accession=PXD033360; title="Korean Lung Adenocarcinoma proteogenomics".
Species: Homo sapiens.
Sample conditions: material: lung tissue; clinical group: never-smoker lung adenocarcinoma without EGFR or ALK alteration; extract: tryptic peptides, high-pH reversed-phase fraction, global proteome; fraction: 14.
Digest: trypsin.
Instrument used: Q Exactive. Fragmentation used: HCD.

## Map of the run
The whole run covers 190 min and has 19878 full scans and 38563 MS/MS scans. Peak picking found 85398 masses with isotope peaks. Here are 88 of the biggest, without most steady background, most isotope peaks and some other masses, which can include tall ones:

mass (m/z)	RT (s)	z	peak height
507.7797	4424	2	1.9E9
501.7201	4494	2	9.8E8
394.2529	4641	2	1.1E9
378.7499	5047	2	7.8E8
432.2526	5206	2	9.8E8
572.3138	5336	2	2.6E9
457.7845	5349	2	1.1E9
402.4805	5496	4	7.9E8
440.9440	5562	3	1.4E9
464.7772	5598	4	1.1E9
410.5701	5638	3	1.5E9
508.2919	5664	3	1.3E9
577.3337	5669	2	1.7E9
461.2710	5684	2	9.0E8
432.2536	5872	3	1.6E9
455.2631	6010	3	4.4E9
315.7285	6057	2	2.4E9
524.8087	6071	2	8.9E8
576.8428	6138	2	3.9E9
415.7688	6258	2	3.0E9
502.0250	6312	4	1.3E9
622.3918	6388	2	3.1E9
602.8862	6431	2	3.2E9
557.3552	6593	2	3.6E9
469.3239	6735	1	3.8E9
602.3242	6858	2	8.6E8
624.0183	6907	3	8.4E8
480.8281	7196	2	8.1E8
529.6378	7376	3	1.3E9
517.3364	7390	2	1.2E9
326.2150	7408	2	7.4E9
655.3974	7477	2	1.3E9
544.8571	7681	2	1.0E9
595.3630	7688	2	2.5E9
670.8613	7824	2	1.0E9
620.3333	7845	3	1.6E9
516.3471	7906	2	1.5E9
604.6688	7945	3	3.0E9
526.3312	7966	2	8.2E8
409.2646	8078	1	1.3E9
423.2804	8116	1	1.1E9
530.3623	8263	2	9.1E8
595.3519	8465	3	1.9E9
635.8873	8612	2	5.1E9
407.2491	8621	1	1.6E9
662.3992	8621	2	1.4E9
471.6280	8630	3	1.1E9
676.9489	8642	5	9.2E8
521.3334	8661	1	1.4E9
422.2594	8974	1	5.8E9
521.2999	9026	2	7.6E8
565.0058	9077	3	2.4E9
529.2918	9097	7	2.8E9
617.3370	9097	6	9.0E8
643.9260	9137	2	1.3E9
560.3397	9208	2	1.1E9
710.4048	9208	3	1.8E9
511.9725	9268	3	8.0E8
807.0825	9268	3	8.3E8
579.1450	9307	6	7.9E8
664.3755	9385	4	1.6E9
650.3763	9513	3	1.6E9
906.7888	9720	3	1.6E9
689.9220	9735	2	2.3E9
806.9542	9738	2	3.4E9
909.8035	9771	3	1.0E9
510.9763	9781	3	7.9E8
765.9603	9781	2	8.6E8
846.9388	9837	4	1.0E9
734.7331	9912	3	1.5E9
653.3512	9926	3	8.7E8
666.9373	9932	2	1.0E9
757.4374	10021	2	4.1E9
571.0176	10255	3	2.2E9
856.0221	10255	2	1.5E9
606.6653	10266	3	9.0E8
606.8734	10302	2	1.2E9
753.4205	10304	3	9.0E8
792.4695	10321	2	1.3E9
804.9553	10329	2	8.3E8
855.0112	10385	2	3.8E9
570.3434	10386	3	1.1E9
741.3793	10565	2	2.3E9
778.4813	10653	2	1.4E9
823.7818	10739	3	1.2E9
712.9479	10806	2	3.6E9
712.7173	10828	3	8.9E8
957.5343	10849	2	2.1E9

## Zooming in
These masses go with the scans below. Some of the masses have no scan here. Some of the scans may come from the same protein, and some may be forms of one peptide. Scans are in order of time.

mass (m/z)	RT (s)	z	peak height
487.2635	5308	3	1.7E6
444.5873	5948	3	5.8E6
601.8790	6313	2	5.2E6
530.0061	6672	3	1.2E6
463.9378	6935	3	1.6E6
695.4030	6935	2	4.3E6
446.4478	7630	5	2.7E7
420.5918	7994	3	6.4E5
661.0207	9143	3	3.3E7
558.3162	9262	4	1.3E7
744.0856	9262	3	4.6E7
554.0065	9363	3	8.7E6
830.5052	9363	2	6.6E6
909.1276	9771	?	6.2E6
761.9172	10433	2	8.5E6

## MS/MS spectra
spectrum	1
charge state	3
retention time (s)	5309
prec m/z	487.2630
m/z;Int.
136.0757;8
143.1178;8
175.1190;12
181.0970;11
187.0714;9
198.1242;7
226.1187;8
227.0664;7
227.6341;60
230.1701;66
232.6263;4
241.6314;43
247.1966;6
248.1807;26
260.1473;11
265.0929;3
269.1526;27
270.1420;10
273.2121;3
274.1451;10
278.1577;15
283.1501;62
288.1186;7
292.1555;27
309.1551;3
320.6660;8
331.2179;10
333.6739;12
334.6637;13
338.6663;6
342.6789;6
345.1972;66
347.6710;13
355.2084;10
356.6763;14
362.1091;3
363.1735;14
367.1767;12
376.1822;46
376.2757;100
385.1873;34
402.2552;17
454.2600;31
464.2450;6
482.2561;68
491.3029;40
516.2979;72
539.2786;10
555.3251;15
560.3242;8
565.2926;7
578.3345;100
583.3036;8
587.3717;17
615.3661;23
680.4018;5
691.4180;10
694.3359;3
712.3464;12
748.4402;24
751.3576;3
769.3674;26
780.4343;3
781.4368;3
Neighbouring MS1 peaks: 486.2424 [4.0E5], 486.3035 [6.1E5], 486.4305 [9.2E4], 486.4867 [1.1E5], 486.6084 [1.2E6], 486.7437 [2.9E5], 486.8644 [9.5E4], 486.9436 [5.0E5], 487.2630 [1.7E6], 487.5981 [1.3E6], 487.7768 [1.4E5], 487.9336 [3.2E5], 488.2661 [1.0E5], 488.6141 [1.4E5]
Proposed sequence: (tmt)-DHTEGLSDK(tmt)
Reliability: very strong
From: Methylmalonic aciduria type A protein, mitochondrial (MMAA, Q8IVH4)
What each peak is: 187.07: EG internal, 230.17: whole tag, 232.63: b2-18(2+), 241.63: b2(2+), 283.15: b3-18(2+), 288.12: TEG internal, 292.16: b3(2+), 345.20: b1, 347.67: b4-18(2+), 356.68: b4(2+), 376.18: b5-18(2+), 376.28: y1, 385.19: b5(2+), 454.26: a2, 464.25: b2-18, 482.26: b2, 491.30: y2, 560.32: y3-18, 565.29: b3-18, 578.33: y3, 583.30: b3, 691.42: y4, 694.34: b4-18, 712.35: b4, 748.44: y5, 751.36: b5-18, 769.37: b5

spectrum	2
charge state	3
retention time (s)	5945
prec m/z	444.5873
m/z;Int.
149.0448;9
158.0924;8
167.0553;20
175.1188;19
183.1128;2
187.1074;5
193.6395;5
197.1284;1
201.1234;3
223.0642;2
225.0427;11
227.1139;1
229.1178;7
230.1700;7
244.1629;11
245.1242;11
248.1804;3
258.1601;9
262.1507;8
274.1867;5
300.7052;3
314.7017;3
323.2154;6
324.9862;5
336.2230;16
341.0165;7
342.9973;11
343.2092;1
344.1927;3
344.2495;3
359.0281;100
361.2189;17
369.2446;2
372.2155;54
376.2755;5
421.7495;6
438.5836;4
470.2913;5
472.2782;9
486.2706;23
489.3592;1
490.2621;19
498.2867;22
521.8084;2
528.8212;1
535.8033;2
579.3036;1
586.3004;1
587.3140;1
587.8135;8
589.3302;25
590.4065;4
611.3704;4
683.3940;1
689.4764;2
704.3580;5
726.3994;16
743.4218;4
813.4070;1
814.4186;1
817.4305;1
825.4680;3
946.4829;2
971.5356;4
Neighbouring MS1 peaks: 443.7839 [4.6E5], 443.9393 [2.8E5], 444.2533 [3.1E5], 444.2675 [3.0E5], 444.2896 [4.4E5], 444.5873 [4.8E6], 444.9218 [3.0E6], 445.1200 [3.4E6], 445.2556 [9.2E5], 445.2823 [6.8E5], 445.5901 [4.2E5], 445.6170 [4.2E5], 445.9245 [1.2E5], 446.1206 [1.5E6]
Proposed sequence: (tmt)-RELDVEVSR
Reliability: very strong
From: Periplakin (PPL, O60437)
What each peak is: 158.09: y1-17, 175.12: y1, 187.11: VS internal, 193.64: b1(2+), 201.12: LD-28 internal, 229.12: LD internal, 230.17: whole tag, 245.12: y2-17, 258.16: b2(2+), 262.15: y2, 314.70: b3(2+), 343.21: y3-18, 344.19: y3-17, 361.22: y3, 372.22: b4(2+), 421.75: b5(2+), 438.58: precursor-18(3+), 486.27: b6(2+), 490.26: y4, 498.29: b2-17, 535.80: b7(2+), 589.33: y5, 611.37: b3-17, 704.36: y6, 726.40: b4-17, 743.42: b4, 825.47: b5-17, 946.48: y8, 971.54: b6

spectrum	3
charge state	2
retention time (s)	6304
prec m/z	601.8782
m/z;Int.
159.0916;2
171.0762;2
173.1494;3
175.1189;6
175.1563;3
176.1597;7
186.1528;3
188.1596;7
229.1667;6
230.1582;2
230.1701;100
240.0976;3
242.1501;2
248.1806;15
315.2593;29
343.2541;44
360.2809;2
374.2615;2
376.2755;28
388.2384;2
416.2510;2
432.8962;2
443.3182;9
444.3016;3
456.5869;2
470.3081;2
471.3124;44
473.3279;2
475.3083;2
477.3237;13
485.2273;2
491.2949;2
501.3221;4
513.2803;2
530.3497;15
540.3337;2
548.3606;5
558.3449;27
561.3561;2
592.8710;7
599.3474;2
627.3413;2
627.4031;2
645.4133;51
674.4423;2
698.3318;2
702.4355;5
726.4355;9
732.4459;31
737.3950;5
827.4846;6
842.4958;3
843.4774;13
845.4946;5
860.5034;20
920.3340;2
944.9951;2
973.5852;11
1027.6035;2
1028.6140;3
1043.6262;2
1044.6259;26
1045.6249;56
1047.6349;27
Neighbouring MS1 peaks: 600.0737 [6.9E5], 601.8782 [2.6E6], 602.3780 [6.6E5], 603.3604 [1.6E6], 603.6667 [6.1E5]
Proposed sequence: (tmt)-LQSPATK(tmt)
Reliability: strong
From: Periplakin (PPL, O60437)
What each peak is: 230.17: whole tag, 315.26: a1, 343.25: b1, 376.28: y1, 443.32: a2, 471.31: b2, 477.32: y2, 530.35: a3, 540.33: b3-18, 548.36: y3, 558.34: b3, 592.87: precursor-18(2+), 627.40: y4-18, 645.41: y4, 726.44: b5, 732.45: y5, 827.48: b6, 842.50: y6-18, 843.48: y6-17, 860.50: y6

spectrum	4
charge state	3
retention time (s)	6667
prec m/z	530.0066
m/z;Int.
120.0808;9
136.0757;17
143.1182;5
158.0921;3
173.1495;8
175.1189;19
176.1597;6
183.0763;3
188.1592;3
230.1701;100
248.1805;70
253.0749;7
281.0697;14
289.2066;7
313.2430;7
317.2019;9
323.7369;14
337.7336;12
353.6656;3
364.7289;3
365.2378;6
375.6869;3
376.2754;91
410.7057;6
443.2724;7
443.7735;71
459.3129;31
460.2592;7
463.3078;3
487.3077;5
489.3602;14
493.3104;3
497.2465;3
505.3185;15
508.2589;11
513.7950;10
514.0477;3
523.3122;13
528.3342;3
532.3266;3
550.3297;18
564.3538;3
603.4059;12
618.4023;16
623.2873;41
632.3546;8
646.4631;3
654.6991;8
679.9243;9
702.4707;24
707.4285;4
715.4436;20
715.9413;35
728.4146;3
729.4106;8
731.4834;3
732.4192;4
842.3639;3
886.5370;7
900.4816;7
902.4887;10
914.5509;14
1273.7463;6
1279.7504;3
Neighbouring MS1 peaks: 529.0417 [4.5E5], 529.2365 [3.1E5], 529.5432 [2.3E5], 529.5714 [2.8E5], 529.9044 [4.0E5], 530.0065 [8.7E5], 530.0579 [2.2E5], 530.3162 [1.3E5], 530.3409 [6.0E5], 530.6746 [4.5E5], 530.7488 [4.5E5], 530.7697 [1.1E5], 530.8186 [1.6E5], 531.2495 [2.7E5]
Proposed sequence: (tmt)-SK(tmt)PDVNLK(tmt)
Reliability: very strong
From: Ubiquitin carboxyl-terminal hydrolase 40 (USP40, Q9NVE5)
What each peak is: 230.17: whole tag, 289.21: a1, 317.20: b1, 337.73: b2(2+), 376.28: y1, 443.77: b4(2+), 489.36: y2, 493.31: b5(2+), 550.33: b6(2+), 603.41: y3, 646.46: a2, 702.47: y4, 886.54: b4, 914.55: y6

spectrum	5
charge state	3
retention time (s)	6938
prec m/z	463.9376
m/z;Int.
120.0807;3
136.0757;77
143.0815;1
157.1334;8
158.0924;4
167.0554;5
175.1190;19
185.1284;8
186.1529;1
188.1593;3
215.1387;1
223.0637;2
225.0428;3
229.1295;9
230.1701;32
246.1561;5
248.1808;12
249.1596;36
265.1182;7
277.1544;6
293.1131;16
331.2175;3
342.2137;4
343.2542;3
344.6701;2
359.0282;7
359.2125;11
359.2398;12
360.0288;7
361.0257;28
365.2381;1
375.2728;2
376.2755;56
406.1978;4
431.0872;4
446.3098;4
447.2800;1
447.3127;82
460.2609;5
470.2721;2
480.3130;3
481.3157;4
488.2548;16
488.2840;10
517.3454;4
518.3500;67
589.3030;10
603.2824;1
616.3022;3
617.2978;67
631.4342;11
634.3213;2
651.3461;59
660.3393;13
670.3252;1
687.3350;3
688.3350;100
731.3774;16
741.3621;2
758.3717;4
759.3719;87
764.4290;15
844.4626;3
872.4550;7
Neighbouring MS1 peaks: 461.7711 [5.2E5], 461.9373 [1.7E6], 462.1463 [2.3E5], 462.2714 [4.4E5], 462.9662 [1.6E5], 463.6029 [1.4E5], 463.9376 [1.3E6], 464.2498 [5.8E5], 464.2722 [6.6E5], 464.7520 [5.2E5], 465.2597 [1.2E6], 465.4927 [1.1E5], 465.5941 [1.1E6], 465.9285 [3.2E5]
Proposed sequence: (tmt)-EEEAALAAK(tmt)
Reliability: very strong
From: Periplakin (PPL, O60437)
What each peak is: 143.08: AA internal, 157.13: AL-28 internal, 185.13: AL internal, 230.17: whole tag, 331.22: a1, 359.21: b1, 376.28: y1, 447.31: y2, 460.26: a2, 488.25: b2, 518.35: y3, 589.30: a3, 617.30: b3, 631.43: y4, 660.34: a4, 670.33: b4-18, 688.34: b4, 731.38: a5, 741.36: b5-18, 759.37: b5, 844.46: a6, 872.46: b6

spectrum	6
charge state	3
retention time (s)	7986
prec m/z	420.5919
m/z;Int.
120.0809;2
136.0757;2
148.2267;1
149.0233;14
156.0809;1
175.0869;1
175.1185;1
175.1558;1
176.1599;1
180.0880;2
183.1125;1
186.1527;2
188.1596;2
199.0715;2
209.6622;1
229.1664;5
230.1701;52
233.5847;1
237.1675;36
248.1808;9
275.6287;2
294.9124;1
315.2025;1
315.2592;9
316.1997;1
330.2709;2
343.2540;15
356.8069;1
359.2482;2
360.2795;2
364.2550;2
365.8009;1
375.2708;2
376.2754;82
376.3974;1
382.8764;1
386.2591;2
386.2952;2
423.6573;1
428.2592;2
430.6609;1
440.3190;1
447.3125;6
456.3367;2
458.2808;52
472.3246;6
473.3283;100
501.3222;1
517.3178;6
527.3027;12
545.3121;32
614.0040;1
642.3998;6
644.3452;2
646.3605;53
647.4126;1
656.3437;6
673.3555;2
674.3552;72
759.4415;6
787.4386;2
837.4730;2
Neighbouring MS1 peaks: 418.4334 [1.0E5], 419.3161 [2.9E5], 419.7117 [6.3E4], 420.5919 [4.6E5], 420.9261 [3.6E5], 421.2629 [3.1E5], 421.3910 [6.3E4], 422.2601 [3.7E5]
Proposed sequence: (tmt)-DLSELPK(tmt)
Reliability: strong
From: Probable ATP-dependent RNA helicase DDX17 (DDX17, Q92841) (or a close relative)
What each peak is: 230.17: whole tag, 237.17: y2(2+), 359.25: y1-17, 376.28: y1, 458.28: b2, 473.33: y2, 517.32: a3, 527.30: b3-18, 545.31: b3, 646.36: a4, 656.34: b4-18, 674.36: b4, 759.44: a5, 787.44: b5

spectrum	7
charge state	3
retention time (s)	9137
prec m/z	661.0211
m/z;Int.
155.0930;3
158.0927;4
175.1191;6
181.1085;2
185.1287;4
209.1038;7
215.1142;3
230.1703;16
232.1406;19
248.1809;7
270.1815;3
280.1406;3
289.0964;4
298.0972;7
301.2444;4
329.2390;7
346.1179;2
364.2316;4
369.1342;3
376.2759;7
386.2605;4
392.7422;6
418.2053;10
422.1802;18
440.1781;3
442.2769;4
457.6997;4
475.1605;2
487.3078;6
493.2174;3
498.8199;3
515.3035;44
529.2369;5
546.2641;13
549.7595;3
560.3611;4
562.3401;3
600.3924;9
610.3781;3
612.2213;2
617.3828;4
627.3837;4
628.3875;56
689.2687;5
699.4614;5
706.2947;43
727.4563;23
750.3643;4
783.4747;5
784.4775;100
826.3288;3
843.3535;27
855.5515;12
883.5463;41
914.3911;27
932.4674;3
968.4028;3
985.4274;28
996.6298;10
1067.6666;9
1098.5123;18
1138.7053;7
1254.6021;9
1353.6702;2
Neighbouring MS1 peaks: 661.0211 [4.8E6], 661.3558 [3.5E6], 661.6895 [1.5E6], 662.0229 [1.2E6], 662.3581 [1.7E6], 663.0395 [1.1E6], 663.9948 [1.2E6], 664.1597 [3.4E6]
Proposed sequence: (tmt)-VGELVGVLAAHC(cam)QGEGR
Reliability: very strong
From: Unconventional myosin-Ig (MYO1G, B0I1T2)
What each peak is: 158.09: y1-17, 175.12: y1, 181.11: AH-28 internal, 185.13: LA internal, 209.10: AH internal, 215.11: y2-17, 230.17: whole tag, 232.14: y2, 270.18: LVG internal, 280.14: AAH internal, 289.10: C(cam)Q internal, 298.10: HC(cam) internal, 301.24: a1, 329.24: b1, 346.12: C(cam)QG internal, 369.13: AHC(cam) internal, 386.26: b2, 418.21: y4, 422.18: y7(2+), 457.70: y8(2+), 475.16: C(cam)QGE internal, 487.31: a3, 493.22: y9(2+), 515.30: b3, 529.24: y5-17, 546.26: y5, 549.76: y10(2+), 600.39: a4, 610.38: b4-18, 628.39: b4, 689.27: y6-17, 699.46: a5, 706.29: y6, 727.46: b5, 784.48: b6, 826.33: y7-17, 843.35: y7, 855.55: a7, 883.55: b7, 914.39: y8, 968.40: y9-17, 985.43: y9, 996.63: b8, 1067.67: b9, 1098.51: y10, 1138.71: b10, 1254.60: y12, 1353.67: y13

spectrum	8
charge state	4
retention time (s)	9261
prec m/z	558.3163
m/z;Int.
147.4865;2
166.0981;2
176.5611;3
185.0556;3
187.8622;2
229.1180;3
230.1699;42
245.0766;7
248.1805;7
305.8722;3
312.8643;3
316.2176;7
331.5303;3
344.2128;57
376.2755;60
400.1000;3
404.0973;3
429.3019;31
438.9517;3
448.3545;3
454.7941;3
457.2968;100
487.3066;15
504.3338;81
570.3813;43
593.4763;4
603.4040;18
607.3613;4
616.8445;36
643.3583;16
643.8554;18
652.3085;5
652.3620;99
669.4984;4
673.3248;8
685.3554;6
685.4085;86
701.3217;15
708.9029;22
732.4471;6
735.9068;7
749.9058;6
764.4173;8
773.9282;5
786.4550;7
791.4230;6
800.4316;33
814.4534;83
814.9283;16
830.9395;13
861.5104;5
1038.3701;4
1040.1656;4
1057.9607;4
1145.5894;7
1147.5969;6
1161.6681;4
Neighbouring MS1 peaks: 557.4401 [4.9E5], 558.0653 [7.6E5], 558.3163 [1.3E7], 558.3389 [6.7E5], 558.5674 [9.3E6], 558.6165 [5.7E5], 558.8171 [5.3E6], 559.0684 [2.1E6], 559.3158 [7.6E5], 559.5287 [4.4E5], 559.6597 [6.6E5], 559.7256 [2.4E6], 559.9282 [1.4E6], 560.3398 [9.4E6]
Proposed sequence: (tmt)-NLLDEIASREQEVQK(tmt)
Reliability: very strong
From: Periplakin (PPL, O60437)
What each peak is: 229.12: LD internal, 230.17: whole tag, 245.08: DE internal, 316.22: a1, 344.21: b1, 376.28: y1, 429.30: a2, 457.30: b2, 487.31: y2-17, 504.33: y2, 570.38: b3, 603.40: y3, 616.84: y8(2+), 643.36: y9-18(2+), 643.86: y9-18(2+) M+1, 652.36: y9(2+), 685.41: b4, 708.90: y10(2+), 732.45: y4, 749.91: b11(2+), 764.42: y11-18(2+), 786.46: a5, 814.45: b5, 830.94: y12(2+)

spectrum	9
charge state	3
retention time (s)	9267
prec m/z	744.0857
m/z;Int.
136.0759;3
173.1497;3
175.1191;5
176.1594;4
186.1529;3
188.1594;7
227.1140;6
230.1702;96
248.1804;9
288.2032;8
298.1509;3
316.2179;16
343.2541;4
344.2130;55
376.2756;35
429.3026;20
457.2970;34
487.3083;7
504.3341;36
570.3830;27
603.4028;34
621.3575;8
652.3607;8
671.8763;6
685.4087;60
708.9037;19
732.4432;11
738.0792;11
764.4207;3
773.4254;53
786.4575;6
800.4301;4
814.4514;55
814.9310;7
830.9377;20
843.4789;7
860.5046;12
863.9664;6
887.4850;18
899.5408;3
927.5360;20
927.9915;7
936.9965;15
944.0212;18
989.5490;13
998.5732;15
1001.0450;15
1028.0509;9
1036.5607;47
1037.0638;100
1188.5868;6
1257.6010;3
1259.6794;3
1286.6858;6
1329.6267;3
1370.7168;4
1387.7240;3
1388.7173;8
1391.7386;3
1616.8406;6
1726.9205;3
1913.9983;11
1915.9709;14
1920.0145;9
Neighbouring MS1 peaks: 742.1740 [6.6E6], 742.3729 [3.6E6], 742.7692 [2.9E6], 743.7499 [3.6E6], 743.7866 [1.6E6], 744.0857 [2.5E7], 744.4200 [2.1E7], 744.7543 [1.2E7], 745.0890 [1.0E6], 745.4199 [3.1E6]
The same neutral mass as scan 8, at another charge and at about the same time. Recurring here: scan 8's b5, y1, y2, y3, y4, y9(2+), y10(2+) and y12(2+).
Proposed sequence: (tmt)-NLLDEIASREQEVQK(tmt)
Reliability: very strong
From: Periplakin (PPL, O60437)
What each peak is: 230.17: whole tag, 316.22: a1, 344.21: b1, 376.28: y1, 429.30: a2, 457.30: b2, 487.31: y2-17, 504.33: y2, 570.38: b3, 603.40: y3, 621.36: b9(2+), 652.36: y9(2+), 685.41: b4, 708.90: y10(2+), 732.44: y4, 738.08: precursor-18(3+), 764.42: y11-18(2+), 773.43: y11(2+), 786.46: a5, 814.45: b5, 830.94: y12(2+), 843.48: y5-17, 860.50: y5, 863.97: b13(2+), 887.49: y13(2+), 899.54: a6, 927.54: b6, 927.99: b14(2+), 944.02: y14(2+), 989.55: y6, 998.57: b7, 1286.69: y9-17, 1726.92: b13

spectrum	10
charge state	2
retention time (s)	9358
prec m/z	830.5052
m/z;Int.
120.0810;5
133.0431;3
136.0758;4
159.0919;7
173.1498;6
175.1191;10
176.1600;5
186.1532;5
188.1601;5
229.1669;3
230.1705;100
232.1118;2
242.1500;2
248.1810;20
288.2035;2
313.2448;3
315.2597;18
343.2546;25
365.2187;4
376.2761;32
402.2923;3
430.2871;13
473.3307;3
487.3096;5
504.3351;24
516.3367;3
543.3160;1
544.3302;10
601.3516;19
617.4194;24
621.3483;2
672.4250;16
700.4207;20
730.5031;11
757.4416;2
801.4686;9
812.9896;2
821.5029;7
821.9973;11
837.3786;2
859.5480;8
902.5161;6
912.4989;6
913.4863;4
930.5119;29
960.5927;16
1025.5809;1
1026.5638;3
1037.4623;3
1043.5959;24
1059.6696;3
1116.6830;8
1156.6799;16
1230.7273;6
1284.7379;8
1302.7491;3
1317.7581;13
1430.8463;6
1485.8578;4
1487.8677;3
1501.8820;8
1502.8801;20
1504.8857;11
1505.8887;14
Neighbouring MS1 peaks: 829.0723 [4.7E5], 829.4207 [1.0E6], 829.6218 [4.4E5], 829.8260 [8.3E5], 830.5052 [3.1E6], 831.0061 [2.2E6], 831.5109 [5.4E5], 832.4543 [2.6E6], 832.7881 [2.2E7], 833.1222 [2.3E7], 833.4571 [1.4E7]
Proposed sequence: (tmt)-LSNGVTEILQK(tmt)
Reliability: very strong
From: Vacuolar protein sorting-associated protein 41 homolog (VPS41, P49754)
What each peak is: 230.17: whole tag, 242.15: LQ internal, 315.26: a1, 343.25: b1, 376.28: y1, 402.29: a2, 430.29: b2, 487.31: y2-17, 504.34: y2, 516.34: a3, 544.33: b3, 601.35: b4, 617.42: y3, 672.43: a5, 700.42: b5, 730.50: y4, 801.47: b6, 821.50: precursor-18(2+), 822.00: precursor-17(2+), 859.55: y5, 902.52: a7, 912.50: b7-18, 913.49: b7-17, 930.51: b7, 960.59: y6, 1025.58: b8-18, 1026.56: b8-17, 1043.60: b8, 1059.67: y7, 1116.68: y8, 1156.68: b9, 1230.73: y9, 1284.74: b10, 1317.76: y10

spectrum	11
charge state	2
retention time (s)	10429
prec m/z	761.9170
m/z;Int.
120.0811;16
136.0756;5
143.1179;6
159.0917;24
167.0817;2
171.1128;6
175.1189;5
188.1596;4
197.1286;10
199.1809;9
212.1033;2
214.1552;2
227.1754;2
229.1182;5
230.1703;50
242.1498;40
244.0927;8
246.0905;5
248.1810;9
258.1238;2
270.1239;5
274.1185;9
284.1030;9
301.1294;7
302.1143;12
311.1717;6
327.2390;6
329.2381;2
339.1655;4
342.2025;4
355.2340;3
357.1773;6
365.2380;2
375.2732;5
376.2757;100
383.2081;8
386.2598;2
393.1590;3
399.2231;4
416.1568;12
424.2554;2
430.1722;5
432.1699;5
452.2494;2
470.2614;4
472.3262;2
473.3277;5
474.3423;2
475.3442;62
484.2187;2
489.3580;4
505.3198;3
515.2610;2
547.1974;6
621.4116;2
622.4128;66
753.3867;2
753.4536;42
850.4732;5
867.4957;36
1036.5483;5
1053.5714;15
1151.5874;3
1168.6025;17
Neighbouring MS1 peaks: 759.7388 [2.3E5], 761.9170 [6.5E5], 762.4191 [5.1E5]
Proposed sequence: AGLIDWNMFVK(tmt)
Reliability: very strong
From: Periplakin (PPL, O60437)
What each peak is: 120.08: immonium F, 143.12: GL-28 internal, 159.09: immonium W, 171.11: GL internal, 199.18: LI-28 internal, 214.16: a3, 227.18: LI internal, 229.12: ID internal, 230.17: whole tag, 242.15: b3, 246.09: NM internal, 274.12: DW-28 internal, 301.13: WN internal, 302.11: DW internal, 327.24: a4, 342.20: LID internal, 355.23: b4, 376.28: y1, 393.16: NMF internal, 399.22: GLID internal, 416.16: DWN internal, 432.17: WNM internal, 452.25: b5-18, 470.26: b5, 475.34: y2, 547.20: DWNM internal, 622.41: y3, 753.45: y4, 850.47: y5-17, 867.50: y5, 1036.55: y6-17, 1053.57: y6, 1168.60: y7

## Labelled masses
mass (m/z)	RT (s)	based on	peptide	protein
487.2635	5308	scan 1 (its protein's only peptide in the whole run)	(tmt)-DHTEGLSDK(tmt)	MMAA (rests on one peptide)
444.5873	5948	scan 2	(tmt)-RELDVEVSR	PPL
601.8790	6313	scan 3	(tmt)-LQSPATK(tmt)	PPL
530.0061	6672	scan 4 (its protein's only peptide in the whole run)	(tmt)-SK(tmt)PDVNLK(tmt)	USP40 (rests on one peptide)
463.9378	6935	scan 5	(tmt)-EEEAALAAK(tmt)	PPL
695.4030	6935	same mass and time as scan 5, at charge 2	(tmt)-EEEAALAAK(tmt)	PPL
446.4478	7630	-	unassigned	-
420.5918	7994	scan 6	(tmt)-DLSELPK(tmt)	DDX17 (or a close relative)
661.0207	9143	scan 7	(tmt)-VGELVGVLAAHC(cam)QGEGR	MYO1G
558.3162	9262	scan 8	(tmt)-NLLDEIASREQEVQK(tmt)	PPL
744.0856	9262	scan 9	(tmt)-NLLDEIASREQEVQK(tmt)	PPL
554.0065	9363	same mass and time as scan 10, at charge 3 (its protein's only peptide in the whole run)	(tmt)-LSNGVTEILQK(tmt)	VPS41 (rests on one peptide)
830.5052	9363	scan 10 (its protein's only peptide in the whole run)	(tmt)-LSNGVTEILQK(tmt)	VPS41 (rests on one peptide)
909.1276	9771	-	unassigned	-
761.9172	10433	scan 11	AGLIDWNMFVK(tmt)	PPL

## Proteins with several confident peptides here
- Scans 2, 3, 5, 8, 9 and 11: 5 peptides of Periplakin (PPL, O60437). These scans cover residues 772-786, 828-834, 837-845, 1531-1539 and 1677-1687 of its 1756 residues.